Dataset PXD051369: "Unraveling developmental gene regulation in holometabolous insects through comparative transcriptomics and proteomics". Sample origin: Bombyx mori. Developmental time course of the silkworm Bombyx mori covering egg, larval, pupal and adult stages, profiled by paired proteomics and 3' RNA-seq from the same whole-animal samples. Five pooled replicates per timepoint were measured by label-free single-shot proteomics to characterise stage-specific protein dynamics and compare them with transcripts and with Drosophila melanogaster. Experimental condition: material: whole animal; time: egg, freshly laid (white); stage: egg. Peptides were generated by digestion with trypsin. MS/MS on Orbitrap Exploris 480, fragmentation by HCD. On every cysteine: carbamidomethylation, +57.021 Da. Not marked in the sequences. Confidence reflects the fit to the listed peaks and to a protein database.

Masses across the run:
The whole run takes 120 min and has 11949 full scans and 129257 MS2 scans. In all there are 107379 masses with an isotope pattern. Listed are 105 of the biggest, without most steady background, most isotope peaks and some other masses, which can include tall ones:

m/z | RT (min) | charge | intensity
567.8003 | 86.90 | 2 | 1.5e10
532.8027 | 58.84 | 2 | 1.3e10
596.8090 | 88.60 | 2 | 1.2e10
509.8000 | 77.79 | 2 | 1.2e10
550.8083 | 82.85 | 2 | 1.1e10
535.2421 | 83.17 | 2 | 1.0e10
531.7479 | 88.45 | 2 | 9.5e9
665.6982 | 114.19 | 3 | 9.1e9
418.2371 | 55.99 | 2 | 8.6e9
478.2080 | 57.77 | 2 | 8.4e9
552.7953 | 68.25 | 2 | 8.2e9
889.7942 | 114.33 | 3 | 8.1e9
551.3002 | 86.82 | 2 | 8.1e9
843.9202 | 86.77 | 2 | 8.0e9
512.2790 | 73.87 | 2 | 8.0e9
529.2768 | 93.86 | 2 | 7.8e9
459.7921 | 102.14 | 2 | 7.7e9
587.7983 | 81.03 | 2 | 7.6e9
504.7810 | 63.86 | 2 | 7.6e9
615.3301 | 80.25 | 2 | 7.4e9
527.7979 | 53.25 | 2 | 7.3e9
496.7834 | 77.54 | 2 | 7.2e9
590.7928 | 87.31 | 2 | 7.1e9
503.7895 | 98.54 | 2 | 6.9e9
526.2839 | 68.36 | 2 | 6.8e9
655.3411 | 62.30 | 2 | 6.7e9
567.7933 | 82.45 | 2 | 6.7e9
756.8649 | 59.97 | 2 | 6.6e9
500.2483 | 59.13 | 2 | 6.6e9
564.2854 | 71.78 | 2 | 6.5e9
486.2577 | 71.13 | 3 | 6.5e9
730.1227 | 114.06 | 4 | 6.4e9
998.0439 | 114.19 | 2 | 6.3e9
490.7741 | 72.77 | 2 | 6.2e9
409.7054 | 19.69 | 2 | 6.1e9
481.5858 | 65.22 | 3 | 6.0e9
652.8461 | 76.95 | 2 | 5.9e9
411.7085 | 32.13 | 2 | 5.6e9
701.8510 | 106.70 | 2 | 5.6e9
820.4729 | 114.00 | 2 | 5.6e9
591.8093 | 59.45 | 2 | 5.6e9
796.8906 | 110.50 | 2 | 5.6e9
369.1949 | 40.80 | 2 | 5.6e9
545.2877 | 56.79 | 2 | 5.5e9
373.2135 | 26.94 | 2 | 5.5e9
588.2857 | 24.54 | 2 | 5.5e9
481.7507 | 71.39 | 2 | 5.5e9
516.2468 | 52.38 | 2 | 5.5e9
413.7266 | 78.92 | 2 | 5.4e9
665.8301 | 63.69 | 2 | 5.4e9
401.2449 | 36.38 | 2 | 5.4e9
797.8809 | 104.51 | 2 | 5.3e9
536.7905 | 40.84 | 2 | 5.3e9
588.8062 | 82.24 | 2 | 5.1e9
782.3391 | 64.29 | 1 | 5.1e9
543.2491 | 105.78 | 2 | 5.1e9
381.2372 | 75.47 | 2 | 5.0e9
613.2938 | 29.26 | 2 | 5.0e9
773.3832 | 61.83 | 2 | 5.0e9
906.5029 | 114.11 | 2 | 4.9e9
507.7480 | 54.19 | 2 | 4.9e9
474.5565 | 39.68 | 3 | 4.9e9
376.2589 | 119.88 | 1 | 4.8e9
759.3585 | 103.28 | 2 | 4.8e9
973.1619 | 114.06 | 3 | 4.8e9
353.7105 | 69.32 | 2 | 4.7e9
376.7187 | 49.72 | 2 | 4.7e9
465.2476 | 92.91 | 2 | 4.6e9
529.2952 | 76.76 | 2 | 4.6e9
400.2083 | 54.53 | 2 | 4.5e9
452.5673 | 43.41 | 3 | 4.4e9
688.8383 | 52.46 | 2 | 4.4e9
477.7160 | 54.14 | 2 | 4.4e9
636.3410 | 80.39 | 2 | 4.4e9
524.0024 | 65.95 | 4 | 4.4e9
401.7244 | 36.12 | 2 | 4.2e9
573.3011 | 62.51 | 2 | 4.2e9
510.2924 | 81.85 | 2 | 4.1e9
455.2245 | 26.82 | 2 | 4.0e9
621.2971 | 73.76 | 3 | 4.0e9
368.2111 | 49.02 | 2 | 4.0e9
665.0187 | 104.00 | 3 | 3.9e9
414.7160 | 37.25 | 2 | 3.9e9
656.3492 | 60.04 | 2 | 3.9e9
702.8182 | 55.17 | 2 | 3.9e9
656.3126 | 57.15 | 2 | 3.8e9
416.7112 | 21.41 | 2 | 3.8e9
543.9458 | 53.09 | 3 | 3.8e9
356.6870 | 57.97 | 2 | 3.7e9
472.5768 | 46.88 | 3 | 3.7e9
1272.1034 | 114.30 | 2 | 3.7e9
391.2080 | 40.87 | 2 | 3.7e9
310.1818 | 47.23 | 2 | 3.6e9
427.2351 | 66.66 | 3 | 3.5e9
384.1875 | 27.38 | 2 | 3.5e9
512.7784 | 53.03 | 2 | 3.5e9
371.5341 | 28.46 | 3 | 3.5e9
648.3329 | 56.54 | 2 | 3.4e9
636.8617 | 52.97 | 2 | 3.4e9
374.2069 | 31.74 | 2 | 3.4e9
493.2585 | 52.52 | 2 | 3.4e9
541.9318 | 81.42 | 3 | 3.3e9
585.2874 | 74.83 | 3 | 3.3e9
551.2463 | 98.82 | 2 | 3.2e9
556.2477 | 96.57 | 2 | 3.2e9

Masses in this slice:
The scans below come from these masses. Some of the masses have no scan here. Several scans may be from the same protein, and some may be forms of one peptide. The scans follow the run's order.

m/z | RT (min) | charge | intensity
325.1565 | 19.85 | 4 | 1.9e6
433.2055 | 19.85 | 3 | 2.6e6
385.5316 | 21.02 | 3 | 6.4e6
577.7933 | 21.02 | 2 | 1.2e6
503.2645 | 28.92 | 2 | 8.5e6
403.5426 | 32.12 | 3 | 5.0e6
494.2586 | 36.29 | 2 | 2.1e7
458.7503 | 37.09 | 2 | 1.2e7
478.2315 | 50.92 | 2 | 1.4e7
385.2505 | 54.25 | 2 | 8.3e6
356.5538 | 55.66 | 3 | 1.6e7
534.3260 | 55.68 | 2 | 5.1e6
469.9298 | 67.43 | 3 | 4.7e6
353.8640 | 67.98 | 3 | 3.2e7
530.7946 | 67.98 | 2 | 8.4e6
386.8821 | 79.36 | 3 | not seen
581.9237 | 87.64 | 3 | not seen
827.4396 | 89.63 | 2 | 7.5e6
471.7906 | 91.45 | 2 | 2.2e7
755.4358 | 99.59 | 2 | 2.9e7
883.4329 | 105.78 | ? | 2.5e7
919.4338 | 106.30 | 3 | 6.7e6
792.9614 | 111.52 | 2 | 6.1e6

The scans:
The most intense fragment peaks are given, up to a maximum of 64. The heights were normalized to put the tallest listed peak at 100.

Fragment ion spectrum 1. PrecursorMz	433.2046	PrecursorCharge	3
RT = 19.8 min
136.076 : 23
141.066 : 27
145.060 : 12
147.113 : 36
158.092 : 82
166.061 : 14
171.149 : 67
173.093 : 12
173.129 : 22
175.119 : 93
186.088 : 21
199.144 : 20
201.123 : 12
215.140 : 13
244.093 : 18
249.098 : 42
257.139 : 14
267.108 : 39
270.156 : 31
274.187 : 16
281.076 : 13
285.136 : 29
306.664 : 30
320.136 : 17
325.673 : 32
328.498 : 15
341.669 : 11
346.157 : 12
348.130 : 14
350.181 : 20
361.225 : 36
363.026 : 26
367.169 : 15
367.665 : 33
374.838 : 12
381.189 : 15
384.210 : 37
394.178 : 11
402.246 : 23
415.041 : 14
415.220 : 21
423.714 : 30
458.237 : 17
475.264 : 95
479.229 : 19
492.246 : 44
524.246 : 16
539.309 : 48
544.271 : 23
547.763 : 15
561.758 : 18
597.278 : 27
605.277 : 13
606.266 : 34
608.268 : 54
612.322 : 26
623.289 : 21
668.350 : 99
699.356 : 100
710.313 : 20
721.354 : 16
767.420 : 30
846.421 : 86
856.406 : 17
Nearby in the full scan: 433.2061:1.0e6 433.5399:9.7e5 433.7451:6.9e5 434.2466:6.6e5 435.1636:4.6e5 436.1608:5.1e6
Rank 1: NAEHFSHNSVR (secure)
Protein: Serine/threonine-protein phosphatase (cna, Q95P82)
Labelled peaks: 158.092: a2, 175.119: y1, 186.088: b2, 274.187: y2, 306.664: y5^2, 328.498: y8^3, 341.669: y6-NH3^2, 350.181: y6^2, 361.225: y3, 423.714: y7^2, 458.237: y4-NH3, 475.264: y4, 492.246: y8^2, 547.763: y9-H2O^2, 612.322: y5, 699.356: y6, 846.421: y7

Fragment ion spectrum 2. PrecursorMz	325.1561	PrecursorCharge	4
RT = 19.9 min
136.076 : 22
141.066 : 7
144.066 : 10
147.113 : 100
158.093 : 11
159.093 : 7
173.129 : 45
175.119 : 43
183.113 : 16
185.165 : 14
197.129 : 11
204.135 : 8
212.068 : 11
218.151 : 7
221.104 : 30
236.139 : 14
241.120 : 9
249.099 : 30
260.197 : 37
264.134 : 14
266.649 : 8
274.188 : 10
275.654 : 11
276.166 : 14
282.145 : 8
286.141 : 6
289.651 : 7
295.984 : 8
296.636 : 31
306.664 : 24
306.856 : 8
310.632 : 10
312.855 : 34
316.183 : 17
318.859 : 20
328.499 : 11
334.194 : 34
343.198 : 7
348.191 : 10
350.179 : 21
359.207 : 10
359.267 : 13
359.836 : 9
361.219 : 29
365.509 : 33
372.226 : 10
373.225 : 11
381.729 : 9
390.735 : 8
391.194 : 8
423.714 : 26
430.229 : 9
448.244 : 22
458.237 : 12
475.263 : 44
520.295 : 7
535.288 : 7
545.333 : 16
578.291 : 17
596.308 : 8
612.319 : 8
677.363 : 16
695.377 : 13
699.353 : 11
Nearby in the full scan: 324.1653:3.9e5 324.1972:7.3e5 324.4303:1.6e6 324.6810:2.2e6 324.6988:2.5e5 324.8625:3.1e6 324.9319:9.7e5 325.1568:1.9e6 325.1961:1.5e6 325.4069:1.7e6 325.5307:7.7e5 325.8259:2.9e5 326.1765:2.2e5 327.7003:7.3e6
The same neutral mass as scan 1, in a different charge state and at about the same time. Shared peaks include scan 1's y3, y4, y5, y5^2, y6, y6^2, y7^2 and y8^3.
Rank 1: NAEHFSHNSVR (secure)
Protein: Serine/threonine-protein phosphatase (cna, Q95P82)
Labelled peaks: 158.093: a2, 175.119: y1, 274.188: y2, 306.664: y5^2, 328.499: y8^3, 350.179: y6^2, 361.219: y3, 423.714: y7^2, 458.237: y4-NH3, 475.263: y4, 612.319: y5, 699.353: y6

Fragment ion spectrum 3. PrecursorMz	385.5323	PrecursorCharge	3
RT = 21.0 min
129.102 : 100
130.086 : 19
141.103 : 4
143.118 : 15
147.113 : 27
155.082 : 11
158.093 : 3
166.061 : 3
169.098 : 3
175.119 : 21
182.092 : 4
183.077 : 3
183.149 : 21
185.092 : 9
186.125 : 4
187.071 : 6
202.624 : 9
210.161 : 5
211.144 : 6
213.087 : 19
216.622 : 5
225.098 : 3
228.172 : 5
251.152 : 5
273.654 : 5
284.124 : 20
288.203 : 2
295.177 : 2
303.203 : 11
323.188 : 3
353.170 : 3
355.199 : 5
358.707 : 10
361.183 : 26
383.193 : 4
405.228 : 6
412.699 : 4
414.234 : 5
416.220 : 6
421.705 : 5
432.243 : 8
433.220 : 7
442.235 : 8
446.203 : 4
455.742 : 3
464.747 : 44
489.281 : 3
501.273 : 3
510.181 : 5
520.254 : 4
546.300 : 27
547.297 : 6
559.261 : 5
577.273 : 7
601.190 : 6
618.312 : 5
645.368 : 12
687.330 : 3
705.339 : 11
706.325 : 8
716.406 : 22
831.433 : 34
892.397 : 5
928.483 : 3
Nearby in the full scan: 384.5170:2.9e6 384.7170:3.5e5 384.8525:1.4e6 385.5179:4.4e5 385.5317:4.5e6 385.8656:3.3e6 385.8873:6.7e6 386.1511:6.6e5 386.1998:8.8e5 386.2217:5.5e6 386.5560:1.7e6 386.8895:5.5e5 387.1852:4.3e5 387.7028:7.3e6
Rank 1: QALHSGEEGVK (secure)
Protein: Replication protein A middle subunit (BmRPA2, Q5TLD2)
Labelled peaks: 129.102: y1-H2O, 130.086: y1-NH3, 147.113: y1, 182.092: b2-H2O, 183.077: b2-NH3, 216.622: b4-H2O^2, 228.172: y2-H2O, 295.177: b3-H2O, 303.203: y3, 353.170: y7^2, 412.699: y8-H2O^2, 414.234: y4-H2O, 421.705: y8^2, 432.243: y4, 433.220: b4-NH3, 446.203: b9-H2O^2, 520.254: b5-NH3, 577.273: b6-NH3, 618.312: y6, 687.330: y7-H2O, 705.339: y7, 706.325: b7-NH3

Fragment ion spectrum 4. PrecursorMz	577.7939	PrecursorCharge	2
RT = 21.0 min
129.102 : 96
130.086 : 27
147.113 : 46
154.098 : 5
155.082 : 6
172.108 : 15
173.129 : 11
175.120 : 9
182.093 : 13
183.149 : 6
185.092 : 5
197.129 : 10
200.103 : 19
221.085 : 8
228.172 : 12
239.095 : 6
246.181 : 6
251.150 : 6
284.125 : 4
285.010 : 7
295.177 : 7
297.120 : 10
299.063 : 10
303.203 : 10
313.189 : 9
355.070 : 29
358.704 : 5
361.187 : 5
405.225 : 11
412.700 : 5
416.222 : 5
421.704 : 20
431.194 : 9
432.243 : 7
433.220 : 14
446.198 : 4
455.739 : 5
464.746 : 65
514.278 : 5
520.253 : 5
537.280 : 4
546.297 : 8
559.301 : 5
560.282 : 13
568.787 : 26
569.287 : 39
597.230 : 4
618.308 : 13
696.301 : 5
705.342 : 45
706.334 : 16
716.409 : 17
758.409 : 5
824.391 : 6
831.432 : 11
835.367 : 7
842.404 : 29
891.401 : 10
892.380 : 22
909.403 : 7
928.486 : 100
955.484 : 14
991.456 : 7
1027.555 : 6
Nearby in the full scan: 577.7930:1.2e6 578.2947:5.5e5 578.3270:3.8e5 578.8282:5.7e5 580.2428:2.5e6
The same neutral mass as scan 3, at another charge and at about the same time. Shared peaks include scan 3's y1, y3, y4, y6, y7 and y8^2.
Rank 1: QALHSGEEGVK (secure)
Protein: Replication protein A middle subunit (BmRPA2, Q5TLD2)
Labelled peaks: 129.102: y1-H2O, 130.086: y1-NH3, 147.113: y1, 172.108: a2, 182.093: b2-H2O, 200.103: b2, 228.172: y2-H2O, 246.181: y2, 251.150: int(LH), 295.177: b3-H2O, 303.203: y3, 313.189: b3, 412.700: y8-H2O^2, 421.704: y8^2, 432.243: y4, 433.220: b4-NH3, 446.198: b9-H2O^2, 520.253: b5-NH3, 537.280: b5, 568.787: p-H2O^2, 618.308: y6, 705.342: y7, 824.391: y8-H2O, 842.404: y8, 891.401: b9-H2O, 892.380: b9-NH3, 909.403: b9, 955.484: y9, 991.456: b10-NH3

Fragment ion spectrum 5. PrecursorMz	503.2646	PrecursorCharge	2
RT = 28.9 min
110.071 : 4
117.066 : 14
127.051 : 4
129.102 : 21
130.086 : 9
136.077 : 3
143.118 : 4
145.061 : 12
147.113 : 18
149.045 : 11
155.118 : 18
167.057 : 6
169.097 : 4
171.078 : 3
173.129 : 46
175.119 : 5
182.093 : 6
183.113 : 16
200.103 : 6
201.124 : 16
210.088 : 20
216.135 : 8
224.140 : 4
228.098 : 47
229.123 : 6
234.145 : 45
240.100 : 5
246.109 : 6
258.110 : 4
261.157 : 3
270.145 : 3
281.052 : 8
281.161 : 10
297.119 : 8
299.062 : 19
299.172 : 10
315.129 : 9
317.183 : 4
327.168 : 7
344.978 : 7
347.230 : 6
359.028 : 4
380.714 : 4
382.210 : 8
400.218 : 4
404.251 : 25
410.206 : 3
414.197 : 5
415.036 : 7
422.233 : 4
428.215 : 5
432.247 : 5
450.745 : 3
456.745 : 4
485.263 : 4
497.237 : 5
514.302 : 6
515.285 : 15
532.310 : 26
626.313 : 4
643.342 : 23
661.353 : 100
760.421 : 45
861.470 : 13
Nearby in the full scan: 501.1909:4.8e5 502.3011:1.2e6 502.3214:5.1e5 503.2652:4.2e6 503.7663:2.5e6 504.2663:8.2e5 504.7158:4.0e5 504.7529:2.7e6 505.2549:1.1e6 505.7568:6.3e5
Rank 1: GSTVEQGISK (secure)
Protein: Replication protein A middle subunit (BmRPA2, Q5TLD2)
Labelled peaks: 117.066: a2, 127.051: b2-H2O, 129.102: y1-H2O, 130.086: y1-NH3, 145.061: b2, 147.113: y1, 173.129: int(TV-CO), 183.113: int(TV-H2O), 201.124: int(TV), 216.135: y2-H2O, 228.098: b3-H2O, 234.145: y2, 240.100: int(EQ-H2O), 246.109: b3, 258.110: int(EQ), 297.119: int(EQG-H2O), 299.172: int(QGI), 315.129: int(EQG), 327.168: b4-H2O, 347.230: y3, 380.714: y7^2, 404.251: y4, 414.197: int(VEQG), 422.233: y8-H2O^2, 428.215: int(EQGI), 514.302: y5-H2O, 515.285: y5-NH3, 532.310: y5, 643.342: y6-H2O, 661.353: y6, 760.421: y7, 861.470: y8

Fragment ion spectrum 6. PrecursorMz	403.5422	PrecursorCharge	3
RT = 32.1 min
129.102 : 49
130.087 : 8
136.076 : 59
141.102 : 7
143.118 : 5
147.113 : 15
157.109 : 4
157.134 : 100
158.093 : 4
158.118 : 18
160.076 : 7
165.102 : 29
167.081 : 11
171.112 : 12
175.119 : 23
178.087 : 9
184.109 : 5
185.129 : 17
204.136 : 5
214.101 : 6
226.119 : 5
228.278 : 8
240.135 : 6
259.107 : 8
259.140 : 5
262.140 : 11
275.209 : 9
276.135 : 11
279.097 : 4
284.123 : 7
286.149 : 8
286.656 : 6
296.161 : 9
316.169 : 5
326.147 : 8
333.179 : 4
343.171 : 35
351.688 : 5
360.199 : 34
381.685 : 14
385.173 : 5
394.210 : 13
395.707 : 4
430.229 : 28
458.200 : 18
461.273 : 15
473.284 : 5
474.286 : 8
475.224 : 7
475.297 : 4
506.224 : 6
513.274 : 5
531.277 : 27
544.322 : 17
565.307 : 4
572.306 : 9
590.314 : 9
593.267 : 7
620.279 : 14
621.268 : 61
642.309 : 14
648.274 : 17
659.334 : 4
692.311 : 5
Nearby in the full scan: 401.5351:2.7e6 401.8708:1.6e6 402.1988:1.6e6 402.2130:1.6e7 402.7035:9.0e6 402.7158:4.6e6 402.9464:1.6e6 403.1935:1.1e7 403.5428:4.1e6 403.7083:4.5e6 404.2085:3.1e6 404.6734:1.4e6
Rank 1: none found

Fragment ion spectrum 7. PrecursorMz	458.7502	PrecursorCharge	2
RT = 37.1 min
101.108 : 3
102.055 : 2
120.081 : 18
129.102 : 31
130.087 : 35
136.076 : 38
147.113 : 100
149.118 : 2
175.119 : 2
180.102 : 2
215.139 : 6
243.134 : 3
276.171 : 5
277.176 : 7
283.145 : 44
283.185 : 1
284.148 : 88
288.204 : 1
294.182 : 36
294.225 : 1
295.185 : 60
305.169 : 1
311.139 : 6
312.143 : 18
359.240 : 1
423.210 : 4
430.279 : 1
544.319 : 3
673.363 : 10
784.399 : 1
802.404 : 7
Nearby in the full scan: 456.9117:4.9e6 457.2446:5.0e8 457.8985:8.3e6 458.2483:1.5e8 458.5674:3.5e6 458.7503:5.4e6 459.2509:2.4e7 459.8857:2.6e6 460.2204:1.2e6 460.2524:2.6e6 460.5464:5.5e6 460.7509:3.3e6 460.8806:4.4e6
Rank 1: IEENAALR with an M+1 precursor (probable)
Protein: Serine/threonine-protein phosphatase (cna, Q95P82)
Labelled peaks: 102.055: immonium E, 175.119: y1, 215.139: a2, 243.134: b2, 288.204: y2, 359.240: y3, 430.279: y4, 544.319: y5, 673.363: y6, 784.399: y7-H2O, 802.404: y7

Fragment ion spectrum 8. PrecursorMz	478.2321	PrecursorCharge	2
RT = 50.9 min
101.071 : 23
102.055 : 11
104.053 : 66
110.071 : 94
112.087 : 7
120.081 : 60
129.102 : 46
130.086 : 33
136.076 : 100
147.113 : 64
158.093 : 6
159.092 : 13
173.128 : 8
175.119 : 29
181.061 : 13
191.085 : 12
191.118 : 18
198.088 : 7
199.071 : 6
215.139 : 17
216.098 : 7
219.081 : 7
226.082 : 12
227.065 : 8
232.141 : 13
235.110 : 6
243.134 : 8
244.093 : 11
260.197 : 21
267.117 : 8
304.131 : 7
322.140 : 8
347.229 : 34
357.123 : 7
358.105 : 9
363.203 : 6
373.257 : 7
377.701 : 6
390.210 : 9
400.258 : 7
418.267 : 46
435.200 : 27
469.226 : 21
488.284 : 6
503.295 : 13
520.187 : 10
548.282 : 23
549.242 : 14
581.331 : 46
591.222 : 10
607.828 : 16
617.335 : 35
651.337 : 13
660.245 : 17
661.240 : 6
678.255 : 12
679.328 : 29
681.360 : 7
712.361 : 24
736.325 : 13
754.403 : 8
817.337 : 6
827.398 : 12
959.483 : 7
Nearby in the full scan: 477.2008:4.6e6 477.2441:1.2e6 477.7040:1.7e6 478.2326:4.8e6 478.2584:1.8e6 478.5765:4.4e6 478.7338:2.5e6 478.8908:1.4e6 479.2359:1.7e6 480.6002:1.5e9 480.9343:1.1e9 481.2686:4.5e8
Rank 1: QDMYASLK (secure)
Protein: Replication protein A middle subunit (BmRPA2, Q5TLD2)
Labelled peaks: 101.071: a1, 104.053: immonium M, 129.102: y1-H2O, 130.086: y1-NH3, 136.076: immonium Y, 147.113: y1, 216.098: a2, 226.082: b2-H2O, 227.065: b2-NH3, 235.110: int(YA), 244.093: b2, 260.197: y2, 304.131: int(YAS-H2O), 322.140: int(YAS), 347.229: y3, 357.123: b3-H2O, 358.105: b3-NH3, 400.258: y4-H2O, 418.267: y4, 469.226: p-H2O^2, 520.187: b4-H2O, 581.331: y5, 591.222: b5-H2O, 678.255: b6-H2O, 827.398: y7

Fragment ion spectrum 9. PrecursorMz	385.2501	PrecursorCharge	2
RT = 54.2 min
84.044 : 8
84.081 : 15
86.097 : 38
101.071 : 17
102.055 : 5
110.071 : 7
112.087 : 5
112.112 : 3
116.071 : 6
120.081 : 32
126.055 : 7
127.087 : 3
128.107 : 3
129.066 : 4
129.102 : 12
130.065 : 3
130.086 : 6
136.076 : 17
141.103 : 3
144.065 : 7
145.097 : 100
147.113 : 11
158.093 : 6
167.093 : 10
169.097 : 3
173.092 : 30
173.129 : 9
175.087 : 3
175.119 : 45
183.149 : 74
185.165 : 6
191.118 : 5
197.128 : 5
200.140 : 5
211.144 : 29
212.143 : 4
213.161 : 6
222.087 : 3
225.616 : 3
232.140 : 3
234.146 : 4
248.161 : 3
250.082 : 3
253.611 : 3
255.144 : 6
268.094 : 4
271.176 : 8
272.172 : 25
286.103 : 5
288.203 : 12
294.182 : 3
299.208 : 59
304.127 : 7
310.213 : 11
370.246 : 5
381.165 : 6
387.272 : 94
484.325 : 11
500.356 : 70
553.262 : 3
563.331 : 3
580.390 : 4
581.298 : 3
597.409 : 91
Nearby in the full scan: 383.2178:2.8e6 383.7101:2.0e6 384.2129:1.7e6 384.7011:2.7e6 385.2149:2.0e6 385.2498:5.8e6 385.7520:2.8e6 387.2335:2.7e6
Rank 1: TAPIVIR (secure)
Protein: Replication protein A middle subunit (BmRPA2, Q5TLD2)
Labelled peaks: 86.097: immonium L/I, 112.087: immonium R-NH3, 141.103: int(AP-CO), 145.097: a2, 158.093: y1-NH3, 169.097: int(AP), 173.092: b2, 175.119: y1, 183.149: int(PI-CO), 185.165: int(IV-CO), 211.144: int(PI), 213.161: int(IV), 271.176: y2-NH3, 288.203: y2, 299.208: y5^2, 310.213: int(PIV), 370.246: y3-NH3, 387.272: y3, 500.356: y4, 597.409: y5

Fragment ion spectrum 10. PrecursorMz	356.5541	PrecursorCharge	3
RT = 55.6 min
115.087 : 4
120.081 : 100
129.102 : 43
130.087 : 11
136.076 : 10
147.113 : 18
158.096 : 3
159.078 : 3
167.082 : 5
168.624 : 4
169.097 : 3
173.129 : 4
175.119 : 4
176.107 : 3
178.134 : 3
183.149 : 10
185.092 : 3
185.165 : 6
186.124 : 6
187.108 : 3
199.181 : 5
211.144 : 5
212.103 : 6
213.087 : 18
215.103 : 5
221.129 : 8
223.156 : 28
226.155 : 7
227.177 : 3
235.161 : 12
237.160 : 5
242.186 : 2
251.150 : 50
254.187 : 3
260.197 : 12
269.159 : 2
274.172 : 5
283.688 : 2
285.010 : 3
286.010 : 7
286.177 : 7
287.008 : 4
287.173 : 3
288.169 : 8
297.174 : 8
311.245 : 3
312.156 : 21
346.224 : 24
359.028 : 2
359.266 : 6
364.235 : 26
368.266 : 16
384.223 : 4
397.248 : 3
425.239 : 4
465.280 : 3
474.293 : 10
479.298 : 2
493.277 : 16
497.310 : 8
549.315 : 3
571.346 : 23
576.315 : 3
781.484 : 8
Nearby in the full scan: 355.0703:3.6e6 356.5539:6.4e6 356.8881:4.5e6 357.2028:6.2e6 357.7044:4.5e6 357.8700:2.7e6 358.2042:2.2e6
Rank 1: TGKPLPDVLK (secure)
Protein: Serine/threonine-protein phosphatase (cna, Q95P82)
Labelled peaks: 129.102: y1-H2O, 130.087: y1-NH3, 147.113: y1, 159.078: b2, 242.186: y2-H2O, 260.197: y2, 269.159: b3-H2O, 286.177: y5^2, 287.173: b3, 359.266: y3, 384.223: b4, 474.293: y4, 479.298: b5-H2O, 497.310: b5, 571.346: y5, 781.484: y7

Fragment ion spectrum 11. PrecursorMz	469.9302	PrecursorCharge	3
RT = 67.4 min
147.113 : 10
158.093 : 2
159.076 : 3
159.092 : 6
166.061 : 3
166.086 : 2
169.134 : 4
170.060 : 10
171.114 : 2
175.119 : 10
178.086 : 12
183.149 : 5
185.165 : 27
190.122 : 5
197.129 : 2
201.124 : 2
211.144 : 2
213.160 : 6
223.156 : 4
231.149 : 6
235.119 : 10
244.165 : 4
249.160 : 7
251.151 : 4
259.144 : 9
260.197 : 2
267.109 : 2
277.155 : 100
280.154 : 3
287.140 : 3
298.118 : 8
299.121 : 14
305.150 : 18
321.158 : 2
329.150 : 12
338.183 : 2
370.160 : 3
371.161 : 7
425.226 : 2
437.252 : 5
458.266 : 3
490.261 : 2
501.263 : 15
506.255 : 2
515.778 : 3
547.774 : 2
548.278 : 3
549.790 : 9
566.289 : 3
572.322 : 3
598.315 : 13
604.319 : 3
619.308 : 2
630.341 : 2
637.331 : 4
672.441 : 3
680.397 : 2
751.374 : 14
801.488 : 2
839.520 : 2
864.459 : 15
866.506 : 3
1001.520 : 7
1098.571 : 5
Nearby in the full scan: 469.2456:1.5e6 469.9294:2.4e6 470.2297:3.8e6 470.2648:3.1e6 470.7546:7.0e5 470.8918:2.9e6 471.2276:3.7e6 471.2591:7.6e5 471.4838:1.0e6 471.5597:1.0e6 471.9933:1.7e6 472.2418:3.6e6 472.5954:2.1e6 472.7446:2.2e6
Rank 1: IVPPHLNAEVYR (secure)
Protein: Methylosome protein 50 (A0A8R2AGF2)
Labelled peaks: 158.093: y1-NH3, 175.119: y1, 185.165: a2, 213.160: b2, 321.158: y2-NH3, 338.183: y2, 437.252: y3, 501.263: y8^2, 548.278: y4-H2O, 549.790: y9^2, 566.289: y4, 598.315: y10^2, 630.341: int(PPHLNA), 637.331: y5, 751.374: y6, 864.459: y7, 1001.520: y8, 1098.571: y9

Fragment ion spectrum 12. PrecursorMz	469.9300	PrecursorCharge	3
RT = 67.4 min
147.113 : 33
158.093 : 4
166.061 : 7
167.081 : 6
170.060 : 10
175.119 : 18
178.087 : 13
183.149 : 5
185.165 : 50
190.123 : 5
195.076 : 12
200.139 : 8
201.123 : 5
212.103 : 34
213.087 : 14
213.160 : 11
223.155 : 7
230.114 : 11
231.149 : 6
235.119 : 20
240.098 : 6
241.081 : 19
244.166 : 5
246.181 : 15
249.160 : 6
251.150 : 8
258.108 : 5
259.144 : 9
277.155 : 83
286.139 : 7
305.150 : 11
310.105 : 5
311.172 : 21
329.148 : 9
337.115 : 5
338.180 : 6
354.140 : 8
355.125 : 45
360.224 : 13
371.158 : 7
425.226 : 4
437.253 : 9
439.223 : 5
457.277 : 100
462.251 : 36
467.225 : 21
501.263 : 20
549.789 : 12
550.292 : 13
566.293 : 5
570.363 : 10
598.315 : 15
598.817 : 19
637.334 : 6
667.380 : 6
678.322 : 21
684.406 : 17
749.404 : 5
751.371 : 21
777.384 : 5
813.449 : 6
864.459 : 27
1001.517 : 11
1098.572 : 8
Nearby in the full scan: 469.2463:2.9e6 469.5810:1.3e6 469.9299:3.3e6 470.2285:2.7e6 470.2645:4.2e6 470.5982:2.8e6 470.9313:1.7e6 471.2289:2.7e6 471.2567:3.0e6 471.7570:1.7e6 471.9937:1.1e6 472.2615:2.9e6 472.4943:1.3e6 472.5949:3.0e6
The same precursor as scan 11 and at about the same time. The peaks in common include scan 11's y5, y6, y7, y8, y8^2, y9, y9^2 and y10^2.
Rank 1: IVPPHLNAEVYR (secure)
Protein: Methylosome protein 50 (A0A8R2AGF2)
Labelled peaks: 158.093: y1-NH3, 175.119: y1, 185.165: a2, 213.160: b2, 338.180: y2, 437.253: y3, 501.263: y8^2, 549.789: y9^2, 550.292: y9^2 isotope, 566.293: y4, 598.315: y10^2, 598.817: y10^2 isotope, 637.334: y5, 751.371: y6, 864.459: y7, 1001.517: y8, 1098.572: y9

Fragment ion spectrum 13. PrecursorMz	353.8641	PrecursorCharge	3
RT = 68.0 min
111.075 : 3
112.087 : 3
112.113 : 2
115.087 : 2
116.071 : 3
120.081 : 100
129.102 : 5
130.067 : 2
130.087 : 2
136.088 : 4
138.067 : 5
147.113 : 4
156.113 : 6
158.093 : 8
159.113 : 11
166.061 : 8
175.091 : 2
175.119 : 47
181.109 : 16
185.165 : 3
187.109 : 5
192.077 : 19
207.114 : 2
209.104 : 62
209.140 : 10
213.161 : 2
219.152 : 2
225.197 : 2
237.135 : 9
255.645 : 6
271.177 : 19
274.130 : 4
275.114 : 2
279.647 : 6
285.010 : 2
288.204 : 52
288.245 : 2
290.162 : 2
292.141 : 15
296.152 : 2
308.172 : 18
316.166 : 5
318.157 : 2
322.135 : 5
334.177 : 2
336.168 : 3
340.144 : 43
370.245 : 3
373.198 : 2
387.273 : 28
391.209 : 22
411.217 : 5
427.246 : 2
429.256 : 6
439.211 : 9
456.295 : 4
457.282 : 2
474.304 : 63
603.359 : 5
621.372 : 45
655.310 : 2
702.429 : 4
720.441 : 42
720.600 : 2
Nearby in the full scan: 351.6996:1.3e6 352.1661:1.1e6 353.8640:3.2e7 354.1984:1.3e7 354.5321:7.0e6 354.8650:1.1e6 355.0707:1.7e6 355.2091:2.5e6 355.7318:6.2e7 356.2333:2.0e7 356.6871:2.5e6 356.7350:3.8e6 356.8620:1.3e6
Rank 1: MAHVFSVLR (secure)
Protein: Serine/threonine-protein phosphatase (cna, Q95P82)
Labelled peaks: 112.087: immonium R-NH3, 120.081: immonium F, 158.093: y1-NH3, 159.113: int(SV-CO), 175.091: a2, 175.119: y1, 181.109: int(AH-CO), 185.165: int(VL-CO), 187.109: int(SV), 209.104: int(AH), 209.140: int(HV-CO), 213.161: int(VL), 237.135: int(HV), 271.177: y2-NH3, 288.204: y2, 308.172: int(AHV), 316.166: int(VFS-H2O), 322.135: b3-H2O, 334.177: int(VFS), 340.144: b3, 370.245: y3-NH3, 387.273: y3, 411.217: a4, 429.256: y7^2, 439.211: b4, 456.295: y4-H2O, 457.282: y4-NH3, 474.304: y4, 603.359: y5-H2O, 621.372: y5, 702.429: y6-H2O, 720.441: y6

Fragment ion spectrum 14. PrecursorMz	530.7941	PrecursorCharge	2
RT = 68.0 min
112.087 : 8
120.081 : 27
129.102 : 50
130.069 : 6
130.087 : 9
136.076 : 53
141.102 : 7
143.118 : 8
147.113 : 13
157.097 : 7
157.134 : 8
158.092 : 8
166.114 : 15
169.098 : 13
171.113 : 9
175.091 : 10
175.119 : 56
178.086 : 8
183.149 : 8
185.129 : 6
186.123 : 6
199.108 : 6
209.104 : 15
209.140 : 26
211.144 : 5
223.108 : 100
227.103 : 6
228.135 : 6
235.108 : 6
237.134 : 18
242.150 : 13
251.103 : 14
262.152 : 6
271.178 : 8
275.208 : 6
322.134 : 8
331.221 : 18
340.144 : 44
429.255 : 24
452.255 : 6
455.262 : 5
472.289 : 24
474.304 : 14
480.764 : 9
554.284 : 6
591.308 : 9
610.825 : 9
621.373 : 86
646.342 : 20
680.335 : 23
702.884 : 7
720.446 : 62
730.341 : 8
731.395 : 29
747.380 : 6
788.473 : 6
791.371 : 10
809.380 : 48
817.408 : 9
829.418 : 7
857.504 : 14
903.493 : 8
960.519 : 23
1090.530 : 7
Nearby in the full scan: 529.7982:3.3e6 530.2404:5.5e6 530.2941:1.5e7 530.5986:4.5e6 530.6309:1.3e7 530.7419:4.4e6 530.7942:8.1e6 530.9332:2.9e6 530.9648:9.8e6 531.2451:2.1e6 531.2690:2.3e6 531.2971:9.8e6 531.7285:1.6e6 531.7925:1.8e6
Rank 1: MAHVFSVLR with an M+1 precursor (secure)
Protein: Serine/threonine-protein phosphatase (cna, Q95P82)
Labelled peaks: 112.087: immonium R-NH3, 120.081: immonium F, 158.092: y1-NH3, 175.091: a2, 175.119: y1, 271.178: y2-NH3, 322.134: b3-H2O, 340.144: b3, 429.255: y7^2, 474.304: y4, 621.373: y5, 720.446: y6, 857.504: y7

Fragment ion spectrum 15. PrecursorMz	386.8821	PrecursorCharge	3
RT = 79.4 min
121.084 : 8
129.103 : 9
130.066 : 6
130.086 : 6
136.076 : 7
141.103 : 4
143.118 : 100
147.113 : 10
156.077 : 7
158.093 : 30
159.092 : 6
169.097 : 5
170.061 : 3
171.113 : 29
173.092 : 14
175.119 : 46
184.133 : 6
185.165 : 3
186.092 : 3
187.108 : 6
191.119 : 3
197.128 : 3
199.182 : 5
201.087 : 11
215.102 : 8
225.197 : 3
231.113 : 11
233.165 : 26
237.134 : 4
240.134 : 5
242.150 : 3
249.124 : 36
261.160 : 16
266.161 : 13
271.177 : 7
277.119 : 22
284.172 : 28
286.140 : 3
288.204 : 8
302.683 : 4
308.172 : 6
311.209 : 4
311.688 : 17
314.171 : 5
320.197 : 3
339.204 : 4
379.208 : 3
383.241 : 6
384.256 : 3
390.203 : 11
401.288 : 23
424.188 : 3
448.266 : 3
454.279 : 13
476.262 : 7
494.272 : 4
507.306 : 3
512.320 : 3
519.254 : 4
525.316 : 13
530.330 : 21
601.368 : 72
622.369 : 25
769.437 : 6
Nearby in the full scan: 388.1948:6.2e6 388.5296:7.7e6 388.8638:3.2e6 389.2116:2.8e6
Rank 1: LFEFPAAVHK (secure)
Protein: Methylosome protein 50 (A0A8R2AGF2)
Labelled peaks: 129.103: y1-H2O, 130.086: y1-NH3, 147.113: y1, 233.165: a2, 240.134: int(PAA), 242.150: int(AAV), 261.160: b2, 266.161: y2-H2O, 284.172: y2, 308.172: int(AVH), 311.688: y6^2, 339.204: int(PAAV), 379.208: int(AAVH), 383.241: y3, 390.203: b3, 424.188: int(FEF), 454.279: y4, 476.262: int(PAAVH), 525.316: y5, 622.369: y6, 769.437: y7

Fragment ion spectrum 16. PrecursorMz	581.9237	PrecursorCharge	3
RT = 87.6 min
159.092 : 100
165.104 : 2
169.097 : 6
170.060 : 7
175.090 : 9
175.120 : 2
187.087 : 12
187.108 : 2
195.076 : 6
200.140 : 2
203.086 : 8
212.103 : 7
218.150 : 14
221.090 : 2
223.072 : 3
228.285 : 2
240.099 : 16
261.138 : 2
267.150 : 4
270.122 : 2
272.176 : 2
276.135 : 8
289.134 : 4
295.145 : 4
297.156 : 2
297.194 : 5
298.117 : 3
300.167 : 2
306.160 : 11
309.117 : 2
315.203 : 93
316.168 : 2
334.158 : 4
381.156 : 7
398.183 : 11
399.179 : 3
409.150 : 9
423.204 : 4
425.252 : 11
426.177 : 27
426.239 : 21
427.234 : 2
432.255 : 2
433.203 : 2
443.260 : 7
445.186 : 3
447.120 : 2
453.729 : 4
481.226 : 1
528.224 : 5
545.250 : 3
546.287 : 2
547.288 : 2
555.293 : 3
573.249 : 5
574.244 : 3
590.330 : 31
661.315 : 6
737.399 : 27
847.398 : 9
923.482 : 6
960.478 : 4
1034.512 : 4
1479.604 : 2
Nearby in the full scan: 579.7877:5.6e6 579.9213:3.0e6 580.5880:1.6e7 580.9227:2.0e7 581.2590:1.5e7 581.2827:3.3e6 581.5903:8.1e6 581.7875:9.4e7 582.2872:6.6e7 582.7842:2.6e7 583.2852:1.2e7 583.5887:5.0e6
Rank 1: no confident match

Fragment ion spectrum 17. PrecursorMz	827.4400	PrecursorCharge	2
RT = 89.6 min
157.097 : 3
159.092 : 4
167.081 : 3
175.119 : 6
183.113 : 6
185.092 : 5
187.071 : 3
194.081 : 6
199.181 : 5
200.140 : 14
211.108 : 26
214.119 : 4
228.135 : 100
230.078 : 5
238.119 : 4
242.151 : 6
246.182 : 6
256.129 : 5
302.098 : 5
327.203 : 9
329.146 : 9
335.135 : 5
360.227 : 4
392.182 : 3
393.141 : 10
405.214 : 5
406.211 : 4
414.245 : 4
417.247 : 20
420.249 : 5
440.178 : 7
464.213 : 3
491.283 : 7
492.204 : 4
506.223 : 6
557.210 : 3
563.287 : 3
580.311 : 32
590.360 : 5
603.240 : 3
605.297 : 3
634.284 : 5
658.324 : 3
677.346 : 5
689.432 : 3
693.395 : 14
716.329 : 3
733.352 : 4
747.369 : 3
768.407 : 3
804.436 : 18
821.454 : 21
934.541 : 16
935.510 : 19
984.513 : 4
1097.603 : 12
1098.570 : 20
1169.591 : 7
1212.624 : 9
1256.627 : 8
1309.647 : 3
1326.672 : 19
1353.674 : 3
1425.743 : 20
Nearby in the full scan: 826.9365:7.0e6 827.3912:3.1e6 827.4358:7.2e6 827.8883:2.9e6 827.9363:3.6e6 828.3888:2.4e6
Rank 1: VQVNDYIQIYGNVK with an M+1 precursor (secure)
Protein: Replication protein A middle subunit (BmRPA2, Q5TLD2)
Labelled peaks: 200.140: a2, 211.108: b2-NH3, 214.119: int(VN), 228.135: b2, 230.078: int(ND), 242.151: int(IQ), 246.182: y2, 327.203: b3, 329.146: int(VND), 335.135: int(YGN), 360.227: y3, 392.182: int(DYI), 393.141: int(NDY), 405.214: int(YIQ), 417.247: y4, 506.223: int(NDYI), 563.287: y5-NH3, 580.311: y5, 693.395: y6, 821.454: y7, 934.541: y8, 1097.603: y9, 1212.624: y10, 1309.647: y11-NH3, 1326.672: y11, 1425.743: y12

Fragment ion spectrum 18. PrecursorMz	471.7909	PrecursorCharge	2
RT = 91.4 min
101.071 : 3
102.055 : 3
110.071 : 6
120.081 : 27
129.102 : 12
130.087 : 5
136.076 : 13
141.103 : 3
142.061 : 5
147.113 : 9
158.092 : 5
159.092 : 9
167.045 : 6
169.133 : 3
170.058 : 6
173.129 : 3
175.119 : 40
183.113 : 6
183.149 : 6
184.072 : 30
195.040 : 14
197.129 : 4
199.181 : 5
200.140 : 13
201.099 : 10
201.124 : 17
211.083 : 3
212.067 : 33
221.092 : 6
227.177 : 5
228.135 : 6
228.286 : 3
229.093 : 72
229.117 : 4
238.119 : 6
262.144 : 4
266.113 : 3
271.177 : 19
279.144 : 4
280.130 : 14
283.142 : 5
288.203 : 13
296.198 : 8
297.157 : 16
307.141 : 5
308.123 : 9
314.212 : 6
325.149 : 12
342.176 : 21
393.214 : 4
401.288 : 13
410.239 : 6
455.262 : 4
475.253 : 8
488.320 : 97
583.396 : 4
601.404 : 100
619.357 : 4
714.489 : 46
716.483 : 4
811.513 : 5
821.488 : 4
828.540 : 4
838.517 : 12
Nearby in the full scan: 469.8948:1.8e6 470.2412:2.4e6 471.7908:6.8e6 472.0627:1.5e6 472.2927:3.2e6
Rank 1: NNLLSIIR (secure)
Protein: Serine/threonine-protein phosphatase (cna, Q95P82)
Labelled peaks: 158.092: y1-NH3, 173.129: int(LS-CO), 175.119: y1, 183.113: int(LS-H2O), 199.181: int(LL-CO), 200.140: int(NL-CO), 201.099: a2, 201.124: int(LS), 211.083: b2-H2O, 212.067: b2-NH3, 227.177: int(LL), 228.135: int(NL), 229.093: b2, 271.177: y2-NH3, 288.203: y2, 325.149: b3-NH3, 342.176: b3, 401.288: y3, 455.262: b4, 488.320: y4, 583.396: y5-H2O, 601.404: y5, 714.489: y6

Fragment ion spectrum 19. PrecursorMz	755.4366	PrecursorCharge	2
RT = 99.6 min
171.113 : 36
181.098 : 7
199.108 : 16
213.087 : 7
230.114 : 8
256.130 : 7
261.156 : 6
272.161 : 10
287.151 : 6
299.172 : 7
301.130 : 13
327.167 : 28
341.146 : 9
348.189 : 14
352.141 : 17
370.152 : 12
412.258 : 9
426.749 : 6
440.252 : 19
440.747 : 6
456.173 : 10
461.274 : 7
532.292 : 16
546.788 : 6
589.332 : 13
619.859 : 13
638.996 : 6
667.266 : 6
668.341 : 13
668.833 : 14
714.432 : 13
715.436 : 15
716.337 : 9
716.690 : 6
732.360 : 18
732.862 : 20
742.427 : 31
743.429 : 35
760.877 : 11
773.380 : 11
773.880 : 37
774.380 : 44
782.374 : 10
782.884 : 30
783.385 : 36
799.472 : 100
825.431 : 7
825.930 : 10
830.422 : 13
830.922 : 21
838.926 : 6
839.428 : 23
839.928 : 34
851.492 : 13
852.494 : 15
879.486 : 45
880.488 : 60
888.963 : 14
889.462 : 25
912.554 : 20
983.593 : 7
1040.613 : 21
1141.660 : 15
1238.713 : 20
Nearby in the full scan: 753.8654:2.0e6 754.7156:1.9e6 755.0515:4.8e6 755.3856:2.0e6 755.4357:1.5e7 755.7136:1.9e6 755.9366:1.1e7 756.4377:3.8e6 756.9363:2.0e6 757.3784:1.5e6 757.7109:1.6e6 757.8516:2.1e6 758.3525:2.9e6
Rank 1: GLTPTGALPLGALSGGK (secure)
Protein: Serine/threonine-protein phosphatase (cna, Q95P82)
Labelled peaks: 171.113: b2, 230.114: int(TGA), 256.130: int(PTG), 261.156: y3, 272.161: b3, 327.167: int(PTGA), 348.189: y4, 440.252: int(PTGAL), 461.274: y5, 589.332: y7, 619.859: y14^2, 799.472: y9, 912.554: y10, 983.593: y11, 1040.613: y12, 1141.660: y13, 1238.713: y14

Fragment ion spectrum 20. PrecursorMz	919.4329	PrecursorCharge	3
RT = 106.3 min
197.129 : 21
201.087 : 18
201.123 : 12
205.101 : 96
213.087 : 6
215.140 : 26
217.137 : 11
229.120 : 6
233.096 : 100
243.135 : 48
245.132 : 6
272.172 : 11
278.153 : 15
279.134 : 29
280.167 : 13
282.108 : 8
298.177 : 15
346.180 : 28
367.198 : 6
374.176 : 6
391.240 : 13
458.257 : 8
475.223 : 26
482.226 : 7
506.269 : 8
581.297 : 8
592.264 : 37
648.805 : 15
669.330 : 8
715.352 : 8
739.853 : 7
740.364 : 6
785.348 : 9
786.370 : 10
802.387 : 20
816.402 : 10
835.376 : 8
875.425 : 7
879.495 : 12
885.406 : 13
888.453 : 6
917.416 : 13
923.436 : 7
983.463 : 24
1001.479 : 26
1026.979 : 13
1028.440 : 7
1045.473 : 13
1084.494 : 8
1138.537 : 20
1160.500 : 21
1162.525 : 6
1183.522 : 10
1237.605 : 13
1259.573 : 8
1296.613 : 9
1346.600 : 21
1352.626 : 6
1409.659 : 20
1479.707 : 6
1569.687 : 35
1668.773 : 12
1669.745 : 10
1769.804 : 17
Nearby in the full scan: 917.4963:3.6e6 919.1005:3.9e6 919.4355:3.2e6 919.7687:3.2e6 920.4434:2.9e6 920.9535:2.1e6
Rank 1: TMIEIDSPVTVCGDVHGQFYDLMK with an M+1 precursor (secure)
Protein: Serine/threonine-protein phosphatase (cna, Q95P82)
Labelled peaks: 197.129: int(PV), 201.123: int(VT), 205.101: a2, 215.140: int(IE-CO), 217.137: int(MI-CO), 229.120: int(ID), 233.096: b2, 243.135: int(IE), 245.132: int(MI), 278.153: y2, 280.167: int(PVT-H2O), 298.177: int(PVT), 346.180: b3, 374.176: int(MIE), 391.240: y3, 475.223: b4, 506.269: y4, 669.330: y5, 785.348: y13^2, 816.402: y6, 885.406: y15^2, 983.463: y17^2, 1001.479: y8, 1026.979: y18^2, 1084.494: y19^2, 1138.537: y9, 1237.605: y10, 1352.626: y11, 1409.659: y12, 1569.687: y13, 1668.773: y14, 1769.804: y15

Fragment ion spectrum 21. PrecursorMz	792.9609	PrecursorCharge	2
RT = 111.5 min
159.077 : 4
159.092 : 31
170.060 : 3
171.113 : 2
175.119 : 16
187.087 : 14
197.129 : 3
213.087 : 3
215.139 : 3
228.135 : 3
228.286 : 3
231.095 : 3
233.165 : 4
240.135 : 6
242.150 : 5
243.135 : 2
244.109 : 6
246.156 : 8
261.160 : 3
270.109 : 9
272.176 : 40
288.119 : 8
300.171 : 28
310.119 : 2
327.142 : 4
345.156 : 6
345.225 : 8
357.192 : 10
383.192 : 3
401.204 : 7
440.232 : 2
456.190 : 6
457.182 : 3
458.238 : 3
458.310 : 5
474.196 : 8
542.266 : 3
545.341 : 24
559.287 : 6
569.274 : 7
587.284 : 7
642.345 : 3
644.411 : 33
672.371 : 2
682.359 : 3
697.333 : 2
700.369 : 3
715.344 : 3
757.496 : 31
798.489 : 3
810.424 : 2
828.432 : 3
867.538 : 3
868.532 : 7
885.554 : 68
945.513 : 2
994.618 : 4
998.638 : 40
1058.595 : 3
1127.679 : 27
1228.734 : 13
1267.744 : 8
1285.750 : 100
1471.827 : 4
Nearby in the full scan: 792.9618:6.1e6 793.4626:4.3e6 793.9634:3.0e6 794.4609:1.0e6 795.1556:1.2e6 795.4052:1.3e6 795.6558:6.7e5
Rank 1: IWGTEIQIVSIVAR (secure)
Protein: Replication protein A middle subunit (BmRPA2, Q5TLD2)
Labelled peaks: 159.077: int(GT), 159.092: immonium W, 171.113: int(VA), 175.119: y1, 215.139: int(EI-CO), 242.150: int(IQ), 243.135: int(EI), 244.109: int(WG), 246.156: y2, 270.109: int(GTE-H2O), 272.176: a2, 288.119: int(GTE), 300.171: b2, 345.156: int(WGT), 345.225: y3, 357.192: b3, 401.204: int(GTEI), 440.232: b4-H2O, 458.238: b4, 458.310: y4, 474.196: int(WGTE), 545.341: y5, 559.287: a5, 569.274: b5-H2O, 587.284: b5, 644.411: y6, 672.371: a6, 682.359: b6-H2O, 700.369: b6, 757.496: y7, 810.424: b7-H2O, 828.432: b7, 867.538: y8-H2O, 868.532: y8-NH3, 885.554: y8, 998.638: y9, 1127.679: y10, 1228.734: y11, 1267.744: y12-H2O, 1285.750: y12, 1471.827: y13

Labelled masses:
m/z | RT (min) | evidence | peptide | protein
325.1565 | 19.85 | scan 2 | NAEHFSHNSVR | cna
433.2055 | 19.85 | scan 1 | NAEHFSHNSVR | cna
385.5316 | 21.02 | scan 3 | QALHSGEEGVK | BmRPA2
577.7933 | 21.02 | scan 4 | QALHSGEEGVK | BmRPA2
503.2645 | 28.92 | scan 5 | GSTVEQGISK | BmRPA2
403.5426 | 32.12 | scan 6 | not assigned | -
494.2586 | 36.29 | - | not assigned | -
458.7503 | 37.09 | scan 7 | IEENAALR with an M+1 precursor | cna
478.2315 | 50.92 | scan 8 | QDMYASLK | BmRPA2
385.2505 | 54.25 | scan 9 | TAPIVIR | BmRPA2
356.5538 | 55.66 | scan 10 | TGKPLPDVLK | cna
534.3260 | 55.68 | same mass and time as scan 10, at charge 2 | TGKPLPDVLK | cna
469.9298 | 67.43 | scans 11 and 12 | IVPPHLNAEVYR | Methylosome protein 50 (A0A8R2AGF2)
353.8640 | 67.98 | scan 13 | MAHVFSVLR | cna
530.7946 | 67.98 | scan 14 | MAHVFSVLR with an M+1 precursor | cna
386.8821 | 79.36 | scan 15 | LFEFPAAVHK | Methylosome protein 50 (A0A8R2AGF2)
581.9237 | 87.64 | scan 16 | not assigned | -
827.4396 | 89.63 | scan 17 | VQVNDYIQIYGNVK with an M+1 precursor | BmRPA2
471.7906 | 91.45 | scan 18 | NNLLSIIR | cna
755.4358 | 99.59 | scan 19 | GLTPTGALPLGALSGGK | cna
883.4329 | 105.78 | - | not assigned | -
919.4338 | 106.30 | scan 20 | TMIEIDSPVTVCGDVHGQFYDLMK with an M+1 precursor | cna
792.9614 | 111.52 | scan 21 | IWGTEIQIVSIVAR | BmRPA2

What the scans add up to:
- Scans 1, 2, 7, 10, 13, 14, 18, 19 and 20: 7 peptides of Serine/threonine-protein phosphatase (cna, Q95P82). These scans cover residues 36-45, 54-61, 75-98, 242-252, 270-277, 403-411 and 422-438 of its 495 residues.
- Scans 3, 4, 5, 8, 9, 17 and 21: 6 peptides of Replication protein A middle subunit (BmRPA2, Q5TLD2). These scans cover residues 34-65, 108-121 and 206-223 of its 259 residues.
- Scans 11, 12 and 15: 2 peptides of Methylosome protein 50 (A0A8R2AGF2). These scans cover residues 7-18 and 252-261 of its 333 residues.